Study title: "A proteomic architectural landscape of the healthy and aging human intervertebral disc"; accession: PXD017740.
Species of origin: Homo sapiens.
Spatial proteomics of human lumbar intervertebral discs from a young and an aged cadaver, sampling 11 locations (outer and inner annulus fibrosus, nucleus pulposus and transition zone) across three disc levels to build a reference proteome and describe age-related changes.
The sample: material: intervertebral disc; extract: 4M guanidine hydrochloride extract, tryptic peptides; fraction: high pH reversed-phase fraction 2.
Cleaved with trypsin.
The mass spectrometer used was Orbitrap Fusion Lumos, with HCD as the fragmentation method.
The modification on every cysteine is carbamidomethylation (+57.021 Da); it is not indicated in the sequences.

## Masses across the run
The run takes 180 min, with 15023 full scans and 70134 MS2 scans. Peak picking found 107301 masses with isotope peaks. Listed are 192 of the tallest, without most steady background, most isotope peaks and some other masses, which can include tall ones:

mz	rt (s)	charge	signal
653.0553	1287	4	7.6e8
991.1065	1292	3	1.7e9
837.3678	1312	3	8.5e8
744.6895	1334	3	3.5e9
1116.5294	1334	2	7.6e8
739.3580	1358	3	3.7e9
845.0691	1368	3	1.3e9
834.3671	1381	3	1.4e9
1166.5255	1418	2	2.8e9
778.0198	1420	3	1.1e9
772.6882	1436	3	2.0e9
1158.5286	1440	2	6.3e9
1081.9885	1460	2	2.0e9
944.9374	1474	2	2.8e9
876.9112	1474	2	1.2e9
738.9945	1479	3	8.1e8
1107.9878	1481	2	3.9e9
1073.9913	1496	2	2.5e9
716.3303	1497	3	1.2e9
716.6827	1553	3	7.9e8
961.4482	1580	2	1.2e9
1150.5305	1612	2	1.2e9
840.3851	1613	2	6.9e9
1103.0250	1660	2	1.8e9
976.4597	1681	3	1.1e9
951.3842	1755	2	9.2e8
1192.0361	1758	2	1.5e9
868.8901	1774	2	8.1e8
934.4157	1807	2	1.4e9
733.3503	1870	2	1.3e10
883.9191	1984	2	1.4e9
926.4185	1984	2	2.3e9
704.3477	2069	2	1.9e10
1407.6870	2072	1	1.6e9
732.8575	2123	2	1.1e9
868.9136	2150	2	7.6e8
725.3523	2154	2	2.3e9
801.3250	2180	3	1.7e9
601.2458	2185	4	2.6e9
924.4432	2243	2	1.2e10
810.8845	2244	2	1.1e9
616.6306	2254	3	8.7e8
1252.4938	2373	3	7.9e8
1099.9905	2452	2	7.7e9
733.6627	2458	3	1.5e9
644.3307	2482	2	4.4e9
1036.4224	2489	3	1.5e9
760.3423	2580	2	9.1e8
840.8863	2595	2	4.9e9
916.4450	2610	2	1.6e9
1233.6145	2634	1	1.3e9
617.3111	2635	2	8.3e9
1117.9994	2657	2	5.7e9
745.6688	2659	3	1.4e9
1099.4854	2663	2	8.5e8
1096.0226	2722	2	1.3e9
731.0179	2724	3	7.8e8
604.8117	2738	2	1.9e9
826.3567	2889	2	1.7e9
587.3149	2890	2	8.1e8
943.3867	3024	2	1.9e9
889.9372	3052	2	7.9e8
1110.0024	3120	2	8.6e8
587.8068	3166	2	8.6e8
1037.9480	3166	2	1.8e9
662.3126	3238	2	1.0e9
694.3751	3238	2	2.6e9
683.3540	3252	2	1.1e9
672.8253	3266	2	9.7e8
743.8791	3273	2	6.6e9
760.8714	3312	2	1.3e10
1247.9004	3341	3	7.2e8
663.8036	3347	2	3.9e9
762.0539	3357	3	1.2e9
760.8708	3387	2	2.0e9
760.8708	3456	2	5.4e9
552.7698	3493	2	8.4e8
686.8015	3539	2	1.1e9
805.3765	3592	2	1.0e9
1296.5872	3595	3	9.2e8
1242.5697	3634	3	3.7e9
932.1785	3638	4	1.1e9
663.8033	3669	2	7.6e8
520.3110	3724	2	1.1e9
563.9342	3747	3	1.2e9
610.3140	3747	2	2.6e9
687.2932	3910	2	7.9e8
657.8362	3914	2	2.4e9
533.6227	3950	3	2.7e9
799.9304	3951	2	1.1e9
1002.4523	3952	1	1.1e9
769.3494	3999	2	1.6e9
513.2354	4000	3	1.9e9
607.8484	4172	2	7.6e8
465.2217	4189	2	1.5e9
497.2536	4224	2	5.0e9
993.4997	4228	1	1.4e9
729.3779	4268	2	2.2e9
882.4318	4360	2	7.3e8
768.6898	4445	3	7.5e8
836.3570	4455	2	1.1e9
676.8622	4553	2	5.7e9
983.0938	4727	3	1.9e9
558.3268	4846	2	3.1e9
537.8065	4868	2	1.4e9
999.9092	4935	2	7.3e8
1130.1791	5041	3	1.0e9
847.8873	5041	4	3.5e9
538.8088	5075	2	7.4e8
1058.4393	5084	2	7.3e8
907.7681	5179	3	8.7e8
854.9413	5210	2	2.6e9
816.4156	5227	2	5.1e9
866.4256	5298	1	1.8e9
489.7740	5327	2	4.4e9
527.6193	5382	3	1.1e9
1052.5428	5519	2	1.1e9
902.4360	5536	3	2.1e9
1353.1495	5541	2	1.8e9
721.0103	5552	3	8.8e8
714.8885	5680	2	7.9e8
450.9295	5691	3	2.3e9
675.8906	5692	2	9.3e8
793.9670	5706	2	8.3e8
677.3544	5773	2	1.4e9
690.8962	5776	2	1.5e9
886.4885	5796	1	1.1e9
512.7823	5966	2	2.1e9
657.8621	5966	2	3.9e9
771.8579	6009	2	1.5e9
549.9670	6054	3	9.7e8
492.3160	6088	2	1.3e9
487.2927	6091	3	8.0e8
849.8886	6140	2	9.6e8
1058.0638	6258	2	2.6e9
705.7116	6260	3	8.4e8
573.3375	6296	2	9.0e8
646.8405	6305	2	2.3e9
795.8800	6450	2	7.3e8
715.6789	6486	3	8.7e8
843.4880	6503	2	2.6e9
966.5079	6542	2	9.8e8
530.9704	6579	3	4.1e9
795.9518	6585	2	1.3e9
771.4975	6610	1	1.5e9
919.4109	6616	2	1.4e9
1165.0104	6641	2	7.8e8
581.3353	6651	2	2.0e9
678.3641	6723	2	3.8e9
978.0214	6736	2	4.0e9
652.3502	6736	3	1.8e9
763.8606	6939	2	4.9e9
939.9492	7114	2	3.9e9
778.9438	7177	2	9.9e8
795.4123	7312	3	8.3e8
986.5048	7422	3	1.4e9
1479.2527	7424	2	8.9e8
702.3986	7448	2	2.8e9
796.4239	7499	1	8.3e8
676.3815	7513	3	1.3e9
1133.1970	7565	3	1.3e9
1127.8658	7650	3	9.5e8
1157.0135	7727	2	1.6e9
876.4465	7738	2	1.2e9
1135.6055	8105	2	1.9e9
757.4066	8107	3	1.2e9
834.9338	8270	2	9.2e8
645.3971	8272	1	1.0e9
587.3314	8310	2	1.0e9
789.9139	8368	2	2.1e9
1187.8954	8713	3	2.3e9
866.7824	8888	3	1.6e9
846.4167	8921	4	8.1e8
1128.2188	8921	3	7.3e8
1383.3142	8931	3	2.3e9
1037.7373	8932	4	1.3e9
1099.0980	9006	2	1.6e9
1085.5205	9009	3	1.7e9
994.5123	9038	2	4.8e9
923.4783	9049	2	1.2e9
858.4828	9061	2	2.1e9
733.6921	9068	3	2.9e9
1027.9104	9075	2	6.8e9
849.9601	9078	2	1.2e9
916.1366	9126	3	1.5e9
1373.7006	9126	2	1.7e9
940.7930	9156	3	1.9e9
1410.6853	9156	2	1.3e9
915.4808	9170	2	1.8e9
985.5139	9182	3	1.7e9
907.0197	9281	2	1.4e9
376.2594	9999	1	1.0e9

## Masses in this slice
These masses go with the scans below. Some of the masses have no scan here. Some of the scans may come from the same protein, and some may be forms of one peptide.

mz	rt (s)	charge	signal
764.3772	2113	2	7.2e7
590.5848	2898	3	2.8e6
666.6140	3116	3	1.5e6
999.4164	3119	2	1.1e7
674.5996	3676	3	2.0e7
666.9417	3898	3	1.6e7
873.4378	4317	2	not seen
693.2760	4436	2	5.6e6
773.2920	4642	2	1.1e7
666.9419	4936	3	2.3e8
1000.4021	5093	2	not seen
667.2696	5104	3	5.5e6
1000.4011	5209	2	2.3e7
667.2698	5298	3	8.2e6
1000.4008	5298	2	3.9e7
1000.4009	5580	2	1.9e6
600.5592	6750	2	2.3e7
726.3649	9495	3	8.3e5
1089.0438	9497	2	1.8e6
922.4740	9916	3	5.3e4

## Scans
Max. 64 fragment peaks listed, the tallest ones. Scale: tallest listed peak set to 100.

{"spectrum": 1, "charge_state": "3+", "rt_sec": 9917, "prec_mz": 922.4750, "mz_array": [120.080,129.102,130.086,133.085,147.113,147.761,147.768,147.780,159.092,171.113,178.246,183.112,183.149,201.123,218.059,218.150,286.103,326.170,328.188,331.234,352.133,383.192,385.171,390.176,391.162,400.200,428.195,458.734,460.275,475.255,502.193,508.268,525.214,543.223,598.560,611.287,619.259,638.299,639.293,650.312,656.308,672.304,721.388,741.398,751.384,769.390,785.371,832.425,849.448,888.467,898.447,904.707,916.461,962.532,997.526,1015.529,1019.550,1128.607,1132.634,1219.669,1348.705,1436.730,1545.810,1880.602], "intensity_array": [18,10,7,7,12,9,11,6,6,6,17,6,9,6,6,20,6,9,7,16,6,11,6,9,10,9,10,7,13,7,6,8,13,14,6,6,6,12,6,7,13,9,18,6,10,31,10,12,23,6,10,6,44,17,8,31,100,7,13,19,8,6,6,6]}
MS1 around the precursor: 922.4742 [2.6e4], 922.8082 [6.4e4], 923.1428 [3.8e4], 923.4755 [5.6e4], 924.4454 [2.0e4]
Leading candidate: CGPIDLLFVLDSSESIGLQNFEIAK
Certainty: 99%
Ion assignments: 120.080 is F immonium, 129.102 is y1-H2O, 130.086 is y1-NH3, 147.113 is y1, 171.113 is int(IG), 201.123 is y2-NH3, 218.059 is b2, 218.150 is y2, 326.170 is int(PID), 328.188 is int(VLD), 331.234 is y3, 383.192 is int(GPID), 390.176 is int(QNF), 391.162 is int(NFE), 400.200 is a4, 428.195 is b4, 460.275 is y4, 475.255 is int(FVLD), 525.214 is b5-H2O, 543.223 is b5, 638.299 is b6-H2O, 656.308 is b6, 721.388 is y6, 741.398 is a7, 751.384 is b7-H2O, 769.390 is b7, 832.425 is y7-NH3, 849.448 is y7, 888.467 is a8, 898.447 is b8-H2O, 916.461 is b8, 962.532 is y8, 997.526 is b9-H2O, 1015.529 is b9, 1019.550 is y9, 1128.607 is b10, 1132.634 is y10, 1219.669 is y11, 1348.705 is y12

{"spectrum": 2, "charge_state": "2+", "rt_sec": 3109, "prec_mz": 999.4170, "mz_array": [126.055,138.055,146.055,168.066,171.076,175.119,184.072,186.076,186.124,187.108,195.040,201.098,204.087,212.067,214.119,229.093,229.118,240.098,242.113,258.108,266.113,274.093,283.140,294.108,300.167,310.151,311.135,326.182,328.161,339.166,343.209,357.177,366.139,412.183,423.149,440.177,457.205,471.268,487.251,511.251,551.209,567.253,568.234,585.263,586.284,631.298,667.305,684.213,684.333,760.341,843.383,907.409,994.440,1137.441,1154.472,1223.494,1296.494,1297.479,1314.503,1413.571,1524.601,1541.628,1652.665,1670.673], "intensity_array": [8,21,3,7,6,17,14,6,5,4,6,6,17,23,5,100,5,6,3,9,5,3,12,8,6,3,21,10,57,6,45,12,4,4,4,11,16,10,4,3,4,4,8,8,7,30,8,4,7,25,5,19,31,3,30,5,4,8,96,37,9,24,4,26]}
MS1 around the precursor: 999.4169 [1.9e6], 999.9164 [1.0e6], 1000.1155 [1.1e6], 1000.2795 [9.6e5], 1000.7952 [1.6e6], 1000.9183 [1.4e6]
Leading candidate: NNVEQVCCSFECQPAR
Certainty: 99%
Ion assignments: 175.119 is y1, 186.124 is int(NV-CO), 201.098 is a2, 212.067 is b2-NH3, 214.119 is int(NV), 229.093 is b2, 229.118 is int(VE), 240.098 is int(EQ-H2O), 258.108 is int(EQ), 300.167 is a3, 310.151 is b3-H2O, 311.135 is b3-NH3, 326.182 is y3-NH3, 328.161 is b3, 339.166 is int(VEQ-H2O), 343.209 is y3, 357.177 is int(VEQ), 440.177 is b4-NH3, 457.205 is b4, 471.268 is y4, 567.253 is b5-H2O, 568.234 is b5-NH3, 585.263 is b5, 631.298 is y5, 667.305 is b6-NH3, 684.333 is b6, 760.341 is y6, 907.409 is y7, 994.440 is y8, 1137.441 is y9-NH3, 1154.472 is y9, 1296.494 is y10-H2O, 1297.479 is y10-NH3, 1314.503 is y10, 1413.571 is y11, 1524.601 is y12-NH3, 1541.628 is y12, 1652.665 is y13-H2O, 1670.673 is y13

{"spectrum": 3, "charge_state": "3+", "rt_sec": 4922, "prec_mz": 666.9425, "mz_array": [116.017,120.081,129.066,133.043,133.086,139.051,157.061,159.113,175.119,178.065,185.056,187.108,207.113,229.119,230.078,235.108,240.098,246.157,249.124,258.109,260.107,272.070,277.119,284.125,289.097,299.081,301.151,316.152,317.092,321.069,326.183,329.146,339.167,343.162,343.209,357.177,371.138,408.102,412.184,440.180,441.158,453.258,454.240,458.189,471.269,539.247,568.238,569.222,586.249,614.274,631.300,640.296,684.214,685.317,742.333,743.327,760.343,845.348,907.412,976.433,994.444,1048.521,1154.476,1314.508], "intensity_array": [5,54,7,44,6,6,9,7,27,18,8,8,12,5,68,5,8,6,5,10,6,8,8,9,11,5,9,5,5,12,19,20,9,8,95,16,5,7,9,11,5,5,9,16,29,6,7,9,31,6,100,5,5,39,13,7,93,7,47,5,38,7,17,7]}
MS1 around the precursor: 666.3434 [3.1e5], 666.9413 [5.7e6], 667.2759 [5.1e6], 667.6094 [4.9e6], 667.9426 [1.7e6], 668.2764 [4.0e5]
Compared with scan 2, this peptide measures about 0.99 Da heavier. Shared peaks include that scan's y3, y4, y5, y6, y7, y8, y9 and y10. Moved by the same mass: that scan's b2 to 230.078, b3 to 329.146, b4 to 458.189, b5 to 586.249, b6 to 685.317.
Leading candidate: N(deam)NVEQVCCSFECQPAR
Certainty: 60%
Could also be: NN(deam)VEQVCCSFECQPAR, 40%
Ion assignments, assuming the first: 120.081 is F immonium, 133.043 is C(cam) immonium, 175.119 is y1, 207.113 is int(SF-CO), 229.119 is int(VE), 230.078 is b2, 235.108 is int(SF), 240.098 is int(EQ-H2O), 246.157 is y2, 249.124 is int(FE-CO), 258.109 is int(EQ), 260.107 is int(VC), 277.119 is int(FE), 289.097 is int(CQ), 301.151 is a3, 316.152 is y5^2+, 321.069 is int(CC), 326.183 is y3-NH3, 329.146 is b3, 339.167 is int(VEQ-H2O), 343.162 is int(NVE), 343.209 is y3, 357.177 is int(VEQ), 408.102 is int(CCS), 440.180 is b4-H2O, 441.158 is b4-NH3, 453.258 is y4-H2O, 454.240 is y4-NH3, 458.189 is b4, 471.269 is y4, 568.238 is b5-H2O, 569.222 is b5-NH3, 586.249 is b5, 614.274 is y5-NH3, 631.300 is y5, 685.317 is b6, 742.333 is y6-H2O, 760.343 is y6, 845.348 is b7, 907.412 is y7, 976.433 is y8-H2O, 994.444 is y8, 1154.476 is y9, 1314.508 is y10

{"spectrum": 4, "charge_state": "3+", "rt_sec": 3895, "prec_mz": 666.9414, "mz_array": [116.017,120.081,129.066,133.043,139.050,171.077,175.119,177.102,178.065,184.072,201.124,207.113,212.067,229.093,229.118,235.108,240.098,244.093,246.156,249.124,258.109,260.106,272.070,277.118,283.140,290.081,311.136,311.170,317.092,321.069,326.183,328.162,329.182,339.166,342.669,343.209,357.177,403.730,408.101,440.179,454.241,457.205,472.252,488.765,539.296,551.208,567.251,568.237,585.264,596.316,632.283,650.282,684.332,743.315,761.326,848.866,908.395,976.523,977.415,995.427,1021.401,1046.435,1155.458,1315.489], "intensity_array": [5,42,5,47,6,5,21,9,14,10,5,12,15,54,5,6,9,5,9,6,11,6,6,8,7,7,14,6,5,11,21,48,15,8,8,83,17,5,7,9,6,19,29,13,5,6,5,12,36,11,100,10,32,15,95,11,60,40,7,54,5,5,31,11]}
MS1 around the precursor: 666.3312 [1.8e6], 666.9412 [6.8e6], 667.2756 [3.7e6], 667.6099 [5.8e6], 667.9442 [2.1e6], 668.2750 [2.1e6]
Relative to scan 2, this peptide measures about 0.98 Da heavier. Shared peaks include scan 2's b2, b3, b4, b5, b6, y1 and y3. Moved by the same mass: that scan's y4 to 472.252, y5 to 632.283, y6 to 761.326, y7 to 908.395, y8 to 995.427.
Leading candidate: NNVEQVCCSFECQ(deam)PAR
Certainty: 99%
Ion assignments: 120.081 is F immonium, 133.043 is C(cam) immonium, 175.119 is y1, 201.124 is int(VE-CO), 207.113 is int(SF-CO), 212.067 is b2-NH3, 229.093 is b2, 229.118 is int(VE), 235.108 is int(SF), 240.098 is int(EQ-H2O), 246.156 is y2, 249.124 is int(FE-CO), 258.109 is int(EQ), 260.106 is int(VC), 272.070 is int(EC-H2O), 277.118 is int(FE), 290.081 is int(EC), 311.136 is b3-NH3, 321.069 is int(CC), 326.183 is y3-NH3, 328.162 is b3, 339.166 is int(VEQ-H2O), 343.209 is y3, 357.177 is int(VEQ), 408.101 is int(CCS), 440.179 is b4-NH3, 454.241 is y4-H2O, 457.205 is b4, 472.252 is y4, 567.251 is b5-H2O, 568.237 is b5-NH3, 585.264 is b5, 632.283 is y5, 684.332 is b6, 743.315 is y6-H2O, 761.326 is y6, 908.395 is y7, 977.415 is y8-H2O, 995.427 is y8, 1155.458 is y9, 1315.489 is y10

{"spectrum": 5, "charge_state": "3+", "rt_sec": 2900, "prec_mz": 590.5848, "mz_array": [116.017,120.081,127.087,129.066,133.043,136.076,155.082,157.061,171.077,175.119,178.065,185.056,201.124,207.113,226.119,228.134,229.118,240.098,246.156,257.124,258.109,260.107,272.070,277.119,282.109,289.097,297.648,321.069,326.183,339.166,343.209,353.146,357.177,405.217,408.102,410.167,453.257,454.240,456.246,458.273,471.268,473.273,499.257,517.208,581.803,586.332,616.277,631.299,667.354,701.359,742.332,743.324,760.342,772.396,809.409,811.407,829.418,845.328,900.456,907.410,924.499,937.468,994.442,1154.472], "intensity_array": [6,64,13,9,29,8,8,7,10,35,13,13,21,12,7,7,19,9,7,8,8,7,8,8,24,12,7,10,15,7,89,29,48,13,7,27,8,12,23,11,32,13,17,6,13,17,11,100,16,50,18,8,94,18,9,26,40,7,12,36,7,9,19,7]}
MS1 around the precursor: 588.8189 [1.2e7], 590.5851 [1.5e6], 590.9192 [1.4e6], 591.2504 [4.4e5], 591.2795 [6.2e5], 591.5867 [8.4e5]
Relative to scan 2, this peptide measures about 228.09 Da lighter. Shared peaks include that scan's y1, y3, y4, y5, y6, y7, y8 and y9. Shifted by that mass: scan 2's b4 to 229.118 (b2 here), b5 to 357.177 (b3 here), b6 to 456.246 (b4 here).
Leading candidate: VEQVCCSFECQPAR
Certainty: 99%
Ion assignments: 120.081 is F immonium, 133.043 is C(cam) immonium, 175.119 is y1, 201.124 is a2, 226.119 is int(QP), 228.134 is int(QV), 229.118 is b2, 240.098 is int(EQ-H2O), 246.156 is y2, 258.109 is int(EQ), 260.107 is int(VC), 277.119 is int(FE), 289.097 is int(CQ), 321.069 is int(CC), 326.183 is y3-NH3, 339.166 is b3-H2O, 343.209 is y3, 357.177 is b3, 408.102 is int(CCS), 453.257 is y4-H2O, 454.240 is y4-NH3, 456.246 is b4, 471.268 is y4, 517.208 is int(EQVC), 616.277 is b5, 631.299 is y5, 742.332 is y6-H2O, 760.342 is y6, 845.328 is b7-H2O, 907.410 is y7, 994.442 is y8, 1154.472 is y9

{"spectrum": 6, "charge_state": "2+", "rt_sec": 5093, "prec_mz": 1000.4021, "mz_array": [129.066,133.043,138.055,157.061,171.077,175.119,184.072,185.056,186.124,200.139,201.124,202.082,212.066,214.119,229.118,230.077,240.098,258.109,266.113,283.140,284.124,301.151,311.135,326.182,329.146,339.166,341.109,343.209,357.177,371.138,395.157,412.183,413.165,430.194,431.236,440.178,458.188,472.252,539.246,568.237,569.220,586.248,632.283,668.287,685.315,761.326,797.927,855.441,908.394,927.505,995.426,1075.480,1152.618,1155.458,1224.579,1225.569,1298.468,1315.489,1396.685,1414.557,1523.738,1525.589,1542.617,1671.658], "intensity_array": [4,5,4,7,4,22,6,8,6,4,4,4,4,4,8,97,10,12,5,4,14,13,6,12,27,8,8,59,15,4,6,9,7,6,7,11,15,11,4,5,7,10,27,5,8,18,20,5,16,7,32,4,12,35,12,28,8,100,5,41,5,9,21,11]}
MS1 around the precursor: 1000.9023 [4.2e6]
Relative to scan 4, this peptide measures about 0.99 Da heavier. The peaks in common include scan 4's y3, y4, y5, y6, y7, y8, y9 and y10. Moved by the same mass: scan 4's b2 to 230.077, b3 to 329.146, b4 to 458.188, b5 to 586.248, b6 to 685.315.
Leading candidate: NN(deam)VEQVCCSFECQ(deam)PAR
Certainty: 65%
Could also be: N(deam)NVEQVCCSFECQ(deam)PAR, 30%
Ion assignments, assuming the first: 133.043 is C(cam) immonium, 175.119 is y1, 201.124 is int(VE-CO), 202.082 is a2, 212.066 is b2-H2O, 229.118 is int(VE), 230.077 is b2, 240.098 is int(EQ-H2O), 258.109 is int(EQ), 301.151 is a3, 311.135 is b3-H2O, 326.182 is y3-NH3, 329.146 is b3, 339.166 is int(VEQ-H2O), 343.209 is y3, 357.177 is int(VEQ), 430.194 is a4, 440.178 is b4-H2O, 458.188 is b4, 472.252 is y4, 568.237 is b5-H2O, 569.220 is b5-NH3, 586.248 is b5, 632.283 is y5, 668.287 is b6-NH3, 685.315 is b6, 761.326 is y6, 908.394 is y7, 995.426 is y8, 1155.458 is y9, 1298.468 is y10-NH3, 1315.489 is y10, 1414.557 is y11, 1525.589 is y12-NH3, 1542.617 is y12, 1671.658 is y13

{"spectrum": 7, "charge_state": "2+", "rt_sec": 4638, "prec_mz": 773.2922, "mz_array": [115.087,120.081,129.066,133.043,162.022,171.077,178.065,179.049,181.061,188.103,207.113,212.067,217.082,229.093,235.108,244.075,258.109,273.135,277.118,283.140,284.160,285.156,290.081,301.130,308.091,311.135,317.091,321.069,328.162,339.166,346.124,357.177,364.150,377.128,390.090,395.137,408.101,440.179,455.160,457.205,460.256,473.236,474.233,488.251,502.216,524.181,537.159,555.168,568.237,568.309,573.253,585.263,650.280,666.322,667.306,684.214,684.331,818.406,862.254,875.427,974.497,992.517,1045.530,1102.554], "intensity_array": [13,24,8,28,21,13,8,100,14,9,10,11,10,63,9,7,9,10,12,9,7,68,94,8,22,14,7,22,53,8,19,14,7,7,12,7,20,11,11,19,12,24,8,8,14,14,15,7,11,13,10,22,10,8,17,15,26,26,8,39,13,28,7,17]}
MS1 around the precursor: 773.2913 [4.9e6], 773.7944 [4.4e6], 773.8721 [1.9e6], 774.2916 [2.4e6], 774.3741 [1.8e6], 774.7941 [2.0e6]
Relative to scan 2, the neutral mass is about 452.25 Da lighter. Shared peaks include scan 2's b2, b3, b4, b5 and b6. Shifted by that mass: that scan's y5 to 179.049 (y1 here), y6 to 308.091 (y2 here), y7 to 455.160 (y3 here), y10 to 862.254 (y6 here).
Leading candidate: NNVEQVCCSFEC
Certainty: 99%
Ion assignments: 120.081 is F immonium, 133.043 is C(cam) immonium, 179.049 is y1, 207.113 is int(SF-CO), 212.067 is b2-NH3, 229.093 is b2, 235.108 is int(SF), 258.109 is int(EQ), 277.118 is int(FE), 290.081 is y2-H2O, 308.091 is y2, 311.135 is b3-NH3, 321.069 is int(CC), 328.162 is b3, 339.166 is int(VEQ-H2O), 357.177 is int(VEQ), 364.150 is int(SFE), 377.128 is int(CSF-H2O), 390.090 is int(CCS-H2O), 395.137 is int(CSF), 408.101 is int(CCS), 440.179 is b4-NH3, 455.160 is y3, 457.205 is b4, 524.181 is y4-H2O, 555.168 is int(CCSF), 568.237 is b5-NH3, 585.263 is b5, 666.322 is b6-H2O, 667.306 is b6-NH3, 684.214 is y5-H2O, 684.331 is b6, 862.254 is y6

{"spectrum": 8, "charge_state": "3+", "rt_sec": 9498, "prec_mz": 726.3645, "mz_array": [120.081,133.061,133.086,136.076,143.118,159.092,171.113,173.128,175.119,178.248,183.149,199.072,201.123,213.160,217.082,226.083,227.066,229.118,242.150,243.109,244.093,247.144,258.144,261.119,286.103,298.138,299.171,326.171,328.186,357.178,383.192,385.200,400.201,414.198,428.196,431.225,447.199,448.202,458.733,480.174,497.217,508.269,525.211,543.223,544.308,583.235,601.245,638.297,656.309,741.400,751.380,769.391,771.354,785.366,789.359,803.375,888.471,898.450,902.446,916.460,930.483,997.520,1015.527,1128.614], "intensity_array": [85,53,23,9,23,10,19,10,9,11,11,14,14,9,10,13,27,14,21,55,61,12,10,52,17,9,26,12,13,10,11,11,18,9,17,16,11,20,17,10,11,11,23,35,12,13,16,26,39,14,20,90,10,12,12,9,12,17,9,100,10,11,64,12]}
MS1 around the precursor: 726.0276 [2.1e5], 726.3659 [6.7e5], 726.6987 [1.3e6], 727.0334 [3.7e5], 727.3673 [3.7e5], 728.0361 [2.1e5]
Compared with scan 1, the neutral mass is about 588.33 Da lighter. Recurring here: scan 1's b4, b5, b6, b7, b8, b9 and b10. Shifted by that mass: scan 1's y6 to 133.061 (y1 here), y7 to 261.119 (y2 here), y9 to 431.225 (y4 here), y10 to 544.308 (y5 here).
Leading candidate: CGPIDLLFVLDSSESIGLQN
Certainty: 99%
Ion assignments: 120.081 is F immonium, 133.061 is y1, 143.118 is int(IG-CO), 171.113 is int(IG), 173.128 is int(SI-CO), 199.072 is int(SE-H2O), 201.123 is int(SI), 213.160 is int(VL), 217.082 is int(SE), 229.118 is int(ID), 242.150 is int(LQ), 243.109 is y2-H2O, 244.093 is y2-NH3, 247.144 is int(FV), 258.144 is int(SIG), 261.119 is y2, 299.171 is int(GLQ), 326.171 is int(PID), 328.186 is int(VLD), 357.178 is y3-NH3, 383.192 is int(GPID), 400.201 is a4, 414.198 is y4-NH3, 428.196 is b4, 431.225 is y4, 525.211 is b5-H2O, 543.223 is b5, 544.308 is y5, 638.297 is b6-H2O, 656.309 is b6, 741.400 is a7, 751.380 is b7-H2O, 769.391 is b7, 888.471 is a8, 898.450 is b8-H2O, 916.460 is b8, 997.520 is b9-H2O, 1015.527 is b9, 1128.614 is b10

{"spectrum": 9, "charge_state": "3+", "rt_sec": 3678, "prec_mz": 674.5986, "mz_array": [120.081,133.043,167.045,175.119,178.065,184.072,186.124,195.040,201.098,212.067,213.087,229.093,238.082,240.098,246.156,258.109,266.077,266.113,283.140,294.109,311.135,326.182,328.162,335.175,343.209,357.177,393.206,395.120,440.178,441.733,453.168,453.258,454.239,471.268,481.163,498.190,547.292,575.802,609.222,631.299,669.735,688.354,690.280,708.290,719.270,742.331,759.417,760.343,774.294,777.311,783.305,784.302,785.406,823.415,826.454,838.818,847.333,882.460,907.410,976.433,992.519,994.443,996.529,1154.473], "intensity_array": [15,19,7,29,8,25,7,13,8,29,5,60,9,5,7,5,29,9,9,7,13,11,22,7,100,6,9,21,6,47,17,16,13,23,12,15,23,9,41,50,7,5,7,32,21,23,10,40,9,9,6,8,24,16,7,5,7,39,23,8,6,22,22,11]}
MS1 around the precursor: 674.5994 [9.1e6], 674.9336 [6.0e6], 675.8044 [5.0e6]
Against scan 2, this peptide measures about 23.95 Da heavier. The peaks in common include scan 2's y1, y3, y4, y5, y6, y7, y8 and y9. Moved by the same mass: scan 2's b4 to 481.163, b5 to 609.222, b6 to 708.290.
Leading candidate: NNVEQVCCSFECQPAR with an aluminium ion in place of three protons (+23.958 Da); the site is not settled
Certainty: 90%
Ion assignments: 120.081 is F immonium, 133.043 is C(cam) immonium, 175.119 is y1, 201.098 is a2, 212.067 is b2-NH3, 229.093 is b2, 246.156 is y2, 311.135 is b3-NH3, 326.182 is y3-NH3, 328.162 is b3, 343.209 is y3, 453.168 is a4, 453.258 is y4-H2O, 454.239 is y4-NH3, 471.268 is y4, 481.163 is b4, 609.222 is b5, 631.299 is y5, 690.280 is b6-H2O, 708.290 is b6, 742.331 is y6-H2O, 760.343 is y6, 838.818 is y13-H2O^2+, 907.410 is y7, 976.433 is y8-H2O, 994.443 is y8, 1154.473 is y9

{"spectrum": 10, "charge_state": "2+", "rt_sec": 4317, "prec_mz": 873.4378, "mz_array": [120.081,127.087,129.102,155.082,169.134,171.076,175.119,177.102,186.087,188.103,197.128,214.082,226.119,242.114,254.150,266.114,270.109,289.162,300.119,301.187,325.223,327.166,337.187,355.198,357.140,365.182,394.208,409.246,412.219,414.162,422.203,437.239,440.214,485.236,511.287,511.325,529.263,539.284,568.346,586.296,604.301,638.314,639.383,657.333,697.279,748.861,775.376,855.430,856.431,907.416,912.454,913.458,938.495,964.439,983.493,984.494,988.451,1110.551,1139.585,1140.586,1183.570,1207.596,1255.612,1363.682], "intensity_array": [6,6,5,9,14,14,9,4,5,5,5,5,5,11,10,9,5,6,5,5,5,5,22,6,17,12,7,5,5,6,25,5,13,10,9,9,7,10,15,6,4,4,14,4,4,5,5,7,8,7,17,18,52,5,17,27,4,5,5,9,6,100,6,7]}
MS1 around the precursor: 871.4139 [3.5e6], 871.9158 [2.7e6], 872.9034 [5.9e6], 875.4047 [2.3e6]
Leading candidate: EGPVGVPGDP(ox)GEAGPIGPK
Certainty: 70%
Could also be: another sequence or form, 30%
Ion assignments: 127.087 is int(GP-CO), 129.102 is y1-H2O, 155.082 is int(GP), 169.134 is int(PV-CO), 171.076 is int(P(ox)G), 197.128 is int(PV), 226.119 is int(AGP), 254.150 is int(GPV), 266.114 is b3-H2O, 270.109 is int(PGD), 300.119 is int(P(ox)GE), 301.187 is y3, 365.182 is b4-H2O, 412.219 is a5, 422.203 is b5-H2O, 440.214 is b5, 511.287 is a6, 511.325 is y5, 539.284 is b6, 568.346 is y6, 604.301 is y13^2+, 639.383 is y7, 938.495 is y10, 1110.551 is y12, 1207.596 is y13, 1363.682 is y15

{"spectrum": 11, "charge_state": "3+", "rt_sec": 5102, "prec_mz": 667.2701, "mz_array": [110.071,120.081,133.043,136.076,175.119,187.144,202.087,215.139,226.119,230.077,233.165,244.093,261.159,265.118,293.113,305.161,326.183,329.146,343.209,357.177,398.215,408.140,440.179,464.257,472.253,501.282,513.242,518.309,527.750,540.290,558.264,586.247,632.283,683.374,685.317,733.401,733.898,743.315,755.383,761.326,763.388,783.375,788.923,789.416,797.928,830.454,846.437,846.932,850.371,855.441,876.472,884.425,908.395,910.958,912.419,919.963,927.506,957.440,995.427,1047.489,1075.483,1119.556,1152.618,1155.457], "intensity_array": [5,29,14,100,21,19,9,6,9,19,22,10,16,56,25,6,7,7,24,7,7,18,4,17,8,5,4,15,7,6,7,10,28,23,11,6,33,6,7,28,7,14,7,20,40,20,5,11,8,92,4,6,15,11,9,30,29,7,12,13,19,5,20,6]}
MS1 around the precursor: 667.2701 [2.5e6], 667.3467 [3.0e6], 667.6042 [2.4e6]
Relative to scan 4, this peptide measures about 0.99 Da heavier. Shared peaks include that scan's y1, y3, y4, y5, y6, y7, y8 and y9. Moved by the same mass: that scan's b2 to 230.077, b3 to 329.146, b5 to 586.247, b6 to 685.317.
Leading candidate: N(deam)NVEQVCCSFECQ(deam)PAR
Certainty: 60%
Could also be: NN(deam)VEQVCCSFECQ(deam)PAR, 40%
Ion assignments, assuming the first: 120.081 is F immonium, 133.043 is C(cam) immonium, 175.119 is y1, 230.077 is b2, 326.183 is y3-NH3, 329.146 is b3, 343.209 is y3, 357.177 is int(VEQ), 440.179 is b4-H2O, 472.253 is y4, 586.247 is b5, 632.283 is y5, 685.317 is b6, 743.315 is y6-H2O, 761.326 is y6, 908.395 is y7, 995.427 is y8, 1155.457 is y9

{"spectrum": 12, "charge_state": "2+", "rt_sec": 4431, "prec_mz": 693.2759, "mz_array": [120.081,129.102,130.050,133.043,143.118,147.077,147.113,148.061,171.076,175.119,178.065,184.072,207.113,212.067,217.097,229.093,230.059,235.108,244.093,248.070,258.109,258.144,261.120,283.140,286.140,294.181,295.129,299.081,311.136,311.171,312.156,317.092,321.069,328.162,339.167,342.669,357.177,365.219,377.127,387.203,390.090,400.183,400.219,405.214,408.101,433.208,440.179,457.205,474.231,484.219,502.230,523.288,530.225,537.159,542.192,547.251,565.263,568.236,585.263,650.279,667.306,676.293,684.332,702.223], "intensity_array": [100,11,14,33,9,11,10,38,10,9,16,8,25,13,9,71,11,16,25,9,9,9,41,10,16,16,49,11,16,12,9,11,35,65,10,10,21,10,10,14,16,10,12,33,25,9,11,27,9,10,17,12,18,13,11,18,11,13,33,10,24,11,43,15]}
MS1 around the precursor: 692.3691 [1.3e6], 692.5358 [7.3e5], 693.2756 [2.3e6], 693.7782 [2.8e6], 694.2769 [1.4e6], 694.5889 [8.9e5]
Compared with scan 7, the neutral mass is about 160.03 Da lighter. Recurring here: that scan's b2, b3, b4, b5 and b6. Shifted by that mass: scan 7's y2 to 148.061 (y1 here), y3 to 295.129 (y2 here), y6 to 702.223 (y5 here).
Leading candidate: NNVEQVCCSFE
Certainty: 99%
Ion assignments: 120.081 is F immonium, 130.050 is y1-H2O, 133.043 is C(cam) immonium, 148.061 is y1, 207.113 is int(SF-CO), 212.067 is b2-NH3, 217.097 is int(SF-H2O), 229.093 is b2, 230.059 is int(CS-H2O), 235.108 is int(SF), 248.070 is int(CS), 258.109 is int(EQ), 295.129 is y2, 311.136 is b3-NH3, 321.069 is int(CC), 328.162 is b3, 339.167 is int(VEQ-H2O), 357.177 is int(VEQ), 390.090 is int(CCS-H2O), 408.101 is int(CCS), 440.179 is b4-NH3, 457.205 is b4, 542.192 is y4, 568.236 is b5-NH3, 585.263 is b5, 667.306 is b6-NH3, 684.332 is b6, 702.223 is y5

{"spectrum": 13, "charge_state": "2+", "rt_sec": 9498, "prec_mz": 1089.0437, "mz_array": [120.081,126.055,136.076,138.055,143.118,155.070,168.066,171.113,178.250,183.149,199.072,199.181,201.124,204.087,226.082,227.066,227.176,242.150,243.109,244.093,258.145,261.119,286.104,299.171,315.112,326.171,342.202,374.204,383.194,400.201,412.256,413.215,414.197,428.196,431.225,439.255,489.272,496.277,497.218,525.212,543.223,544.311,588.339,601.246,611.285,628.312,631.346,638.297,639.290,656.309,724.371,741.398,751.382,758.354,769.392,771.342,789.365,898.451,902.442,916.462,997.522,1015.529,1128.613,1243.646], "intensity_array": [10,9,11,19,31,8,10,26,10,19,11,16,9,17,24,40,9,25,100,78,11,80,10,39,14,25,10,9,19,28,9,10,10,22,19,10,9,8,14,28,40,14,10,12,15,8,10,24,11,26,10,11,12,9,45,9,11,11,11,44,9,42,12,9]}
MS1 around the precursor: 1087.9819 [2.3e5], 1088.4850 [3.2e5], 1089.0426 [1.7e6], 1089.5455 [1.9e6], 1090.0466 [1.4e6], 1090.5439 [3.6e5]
The same neutral mass as scan 8, at another charge and at about the same time. The peaks in common include scan 8's b6, b7, b8, b9, b10, y2, y4 and y5.
Leading candidate: CGPIDLLFVLDSSESIGLQN
Certainty: 99%
Ion assignments: 120.081 is F immonium, 143.118 is int(IG-CO), 171.113 is int(IG), 199.181 is int(LL-CO), 201.124 is int(SI), 227.176 is int(LL), 242.150 is int(LQ), 243.109 is y2-H2O, 244.093 is y2-NH3, 258.145 is int(SIG), 261.119 is y2, 299.171 is int(GLQ), 315.112 is b3, 326.171 is int(PID), 342.202 is int(IDL), 374.204 is y3, 383.194 is int(GPID), 400.201 is a4, 412.256 is int(IGLQ), 413.215 is y4-H2O, 414.197 is y4-NH3, 428.196 is b4, 431.225 is y4, 439.255 is int(PIDL), 489.272 is int(DLLF), 525.212 is b5-H2O, 543.223 is b5, 544.311 is y5, 628.312 is a6, 631.346 is y6, 638.297 is b6-H2O, 656.309 is b6, 741.398 is a7, 751.382 is b7-H2O, 769.392 is b7, 898.451 is b8-H2O, 916.462 is b8, 997.522 is b9-H2O, 1015.529 is b9, 1128.613 is b10, 1243.646 is b11

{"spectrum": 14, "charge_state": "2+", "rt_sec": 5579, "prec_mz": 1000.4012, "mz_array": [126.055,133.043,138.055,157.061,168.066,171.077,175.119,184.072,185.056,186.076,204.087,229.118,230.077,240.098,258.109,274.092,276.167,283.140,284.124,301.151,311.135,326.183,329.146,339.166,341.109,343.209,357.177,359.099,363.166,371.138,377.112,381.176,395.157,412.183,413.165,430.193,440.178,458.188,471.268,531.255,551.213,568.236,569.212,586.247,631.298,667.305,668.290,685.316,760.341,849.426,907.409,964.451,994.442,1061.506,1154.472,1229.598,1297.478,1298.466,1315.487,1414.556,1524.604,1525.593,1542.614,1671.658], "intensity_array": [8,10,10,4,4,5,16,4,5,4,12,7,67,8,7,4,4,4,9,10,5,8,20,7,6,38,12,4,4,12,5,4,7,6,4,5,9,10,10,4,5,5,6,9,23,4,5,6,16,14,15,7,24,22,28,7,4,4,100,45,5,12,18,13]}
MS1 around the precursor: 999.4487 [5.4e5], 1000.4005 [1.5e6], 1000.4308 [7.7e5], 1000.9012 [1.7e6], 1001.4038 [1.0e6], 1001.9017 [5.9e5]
Leading candidate: NN(deam)VEQVCCSFECQ(deam)PAR
Certainty: 30%
Could also be: NN(deam)VEQVCCSFECQPAR with an M+1 precursor, 20%; N(deam)NVEQ(deam)VCCSFECQPAR, 20%; NN(deam)VEQ(deam)VCCSFECQPAR, 10%; another sequence or form, 20%
Ion assignments, assuming the first: 133.043 is C(cam) immonium, 175.119 is y1, 229.118 is int(VE), 230.077 is b2, 240.098 is int(EQ-H2O), 258.109 is int(EQ), 301.151 is a3, 311.135 is b3-H2O, 326.183 is y3-NH3, 329.146 is b3, 339.166 is int(VEQ-H2O), 343.209 is y3, 357.177 is int(VEQ), 430.193 is a4, 440.178 is b4-H2O, 458.188 is b4, 568.236 is b5-H2O, 586.247 is b5, 667.305 is b6-H2O, 668.290 is b6-NH3, 685.316 is b6, 1297.478 is y10-H2O, 1298.466 is y10-NH3, 1315.487 is y10, 1414.556 is y11, 1524.604 is y12-H2O, 1525.593 is y12-NH3, 1542.614 is y12, 1671.658 is y13

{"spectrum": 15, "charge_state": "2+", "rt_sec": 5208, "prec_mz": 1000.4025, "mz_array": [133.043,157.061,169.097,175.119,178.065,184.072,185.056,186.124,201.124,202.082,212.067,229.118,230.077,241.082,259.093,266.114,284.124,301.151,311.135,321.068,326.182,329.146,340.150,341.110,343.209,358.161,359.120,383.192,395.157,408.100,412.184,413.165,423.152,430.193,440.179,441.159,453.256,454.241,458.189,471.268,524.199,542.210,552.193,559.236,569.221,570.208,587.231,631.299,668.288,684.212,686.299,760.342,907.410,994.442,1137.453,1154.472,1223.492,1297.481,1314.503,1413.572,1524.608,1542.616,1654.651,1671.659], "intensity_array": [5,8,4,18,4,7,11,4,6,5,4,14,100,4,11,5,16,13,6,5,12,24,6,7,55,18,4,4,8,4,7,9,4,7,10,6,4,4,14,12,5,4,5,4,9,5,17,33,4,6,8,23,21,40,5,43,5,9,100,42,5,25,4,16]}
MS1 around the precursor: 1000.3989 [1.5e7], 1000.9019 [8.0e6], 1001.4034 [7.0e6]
Compared with scan 4, the neutral mass is about 0.99 Da heavier. Recurring here: that scan's y1 and y3. Shifted by that mass: scan 4's b2 to 230.077, b3 to 329.146, b4 to 458.189.
Leading candidate: NN(deam)VEQ(deam)VCCSFECQPAR
Certainty: 65%
Could also be: N(deam)NVEQ(deam)VCCSFECQPAR, 30%
Ion assignments, assuming the first: 133.043 is C(cam) immonium, 169.097 is int(PA), 175.119 is y1, 201.124 is int(VE-CO), 202.082 is a2, 212.067 is b2-H2O, 229.118 is int(VE), 230.077 is b2, 241.082 is int(EQ(deam)-H2O), 259.093 is int(EQ(deam)), 301.151 is a3, 311.135 is b3-H2O, 321.068 is int(CC), 326.182 is y3-NH3, 329.146 is b3, 340.150 is int(VEQ(deam)-H2O), 343.209 is y3, 358.161 is int(VEQ(deam)), 408.100 is int(CCS), 430.193 is a4, 440.179 is b4-H2O, 441.159 is b4-NH3, 453.256 is y4-H2O, 454.241 is y4-NH3, 458.189 is b4, 471.268 is y4, 559.236 is a5, 569.221 is b5-H2O, 570.208 is b5-NH3, 587.231 is b5, 631.299 is y5, 668.288 is b6-H2O, 686.299 is b6, 760.342 is y6, 907.410 is y7, 994.442 is y8, 1137.453 is y9-NH3, 1154.472 is y9, 1297.481 is y10-NH3, 1314.503 is y10, 1413.572 is y11, 1524.608 is y12-H2O, 1542.616 is y12, 1671.659 is y13

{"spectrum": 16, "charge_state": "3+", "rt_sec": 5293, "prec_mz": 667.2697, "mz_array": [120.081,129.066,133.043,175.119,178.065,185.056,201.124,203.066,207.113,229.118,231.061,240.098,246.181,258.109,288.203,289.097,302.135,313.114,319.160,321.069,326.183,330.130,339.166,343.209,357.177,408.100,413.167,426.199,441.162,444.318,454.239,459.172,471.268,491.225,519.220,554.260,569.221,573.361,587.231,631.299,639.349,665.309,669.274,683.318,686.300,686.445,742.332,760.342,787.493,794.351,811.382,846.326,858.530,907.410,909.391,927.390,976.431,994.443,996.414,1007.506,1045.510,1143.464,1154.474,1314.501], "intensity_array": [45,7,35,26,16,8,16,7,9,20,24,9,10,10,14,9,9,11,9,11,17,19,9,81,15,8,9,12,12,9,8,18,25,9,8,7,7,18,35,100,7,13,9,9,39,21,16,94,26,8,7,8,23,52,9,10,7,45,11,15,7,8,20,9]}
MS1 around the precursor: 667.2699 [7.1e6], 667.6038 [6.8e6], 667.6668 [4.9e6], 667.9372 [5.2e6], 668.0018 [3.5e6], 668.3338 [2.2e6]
Relative to scan 2, this peptide measures about 1.97 Da heavier. The peaks in common include that scan's y3, y4, y5, y6, y7, y8, y9 and y10. Shifted by that mass: that scan's b2 to 231.061, b3 to 330.130, b4 to 459.172, b5 to 587.231, b6 to 686.300.
Leading candidate: N(deam)N(deam)VEQVCCSFECQPAR
Certainty: 99%
Ion assignments: 120.081 is F immonium, 133.043 is C(cam) immonium, 175.119 is y1, 201.124 is int(VE-CO), 203.066 is a2, 229.118 is int(VE), 231.061 is b2, 240.098 is int(EQ-H2O), 258.109 is int(EQ), 289.097 is int(CQ), 302.135 is a3, 321.069 is int(CC), 326.183 is y3-NH3, 330.130 is b3, 339.166 is int(VEQ-H2O), 343.209 is y3, 357.177 is int(VEQ), 408.100 is int(CCS), 441.162 is b4-H2O, 454.239 is y4-NH3, 459.172 is b4, 471.268 is y4, 569.221 is b5-H2O, 587.231 is b5, 631.299 is y5, 669.274 is b6-NH3, 686.300 is b6, 742.332 is y6-H2O, 760.342 is y6, 846.326 is b7, 907.410 is y7, 976.431 is y8-H2O, 994.443 is y8, 1154.474 is y9, 1314.501 is y10

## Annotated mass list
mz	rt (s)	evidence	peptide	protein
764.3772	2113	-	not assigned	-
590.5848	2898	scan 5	VEQVCCSFECQPAR	COL6A1
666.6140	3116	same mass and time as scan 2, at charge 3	NNVEQVCCSFECQPAR	COL6A1
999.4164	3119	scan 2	NNVEQVCCSFECQPAR	COL6A1
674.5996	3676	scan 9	NNVEQVCCSFECQPAR + an aluminium ion in place of three protons (+23.958 Da) (site open)	COL6A1
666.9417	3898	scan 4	NNVEQVCCSFECQ(deam)PAR	COL6A1
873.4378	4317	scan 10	EGPVGVPGDP(ox)GEAGPIGPK (uncertain)	COL6A1, if the peptide is right
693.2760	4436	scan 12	NNVEQVCCSFE	COL6A1
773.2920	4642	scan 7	NNVEQVCCSFEC	COL6A1
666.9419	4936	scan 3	N(deam)NVEQVCCSFECQPAR (site uncertain)	COL6A1
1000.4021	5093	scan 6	NN(deam)VEQVCCSFECQ(deam)PAR (site uncertain)	COL6A1
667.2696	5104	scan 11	N(deam)NVEQVCCSFECQ(deam)PAR (site uncertain)	COL6A1
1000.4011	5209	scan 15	NN(deam)VEQ(deam)VCCSFECQPAR (site uncertain)	COL6A1
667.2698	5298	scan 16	N(deam)N(deam)VEQVCCSFECQPAR	COL6A1
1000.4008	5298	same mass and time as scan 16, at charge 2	N(deam)N(deam)VEQVCCSFECQPAR	COL6A1
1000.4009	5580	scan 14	NN(deam)VEQVCCSFECQ(deam)PAR (modification uncertain)	COL6A1
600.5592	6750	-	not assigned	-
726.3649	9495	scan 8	CGPIDLLFVLDSSESIGLQN	COL6A1
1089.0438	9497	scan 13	CGPIDLLFVLDSSESIGLQN	COL6A1
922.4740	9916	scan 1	CGPIDLLFVLDSSESIGLQNFEIAK	COL6A1

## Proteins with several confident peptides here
- Scans 1, 2, 3, 4, 5, 6, 7, 8, 9, 11, 12, 13, 14, 15 and 16: 6 peptides of Collagen alpha-1(VI) chain (COL6A1, P12109). These scans cover residues 241-256 and 611-635 of its 1028 residues. Scan 10 may belong here too.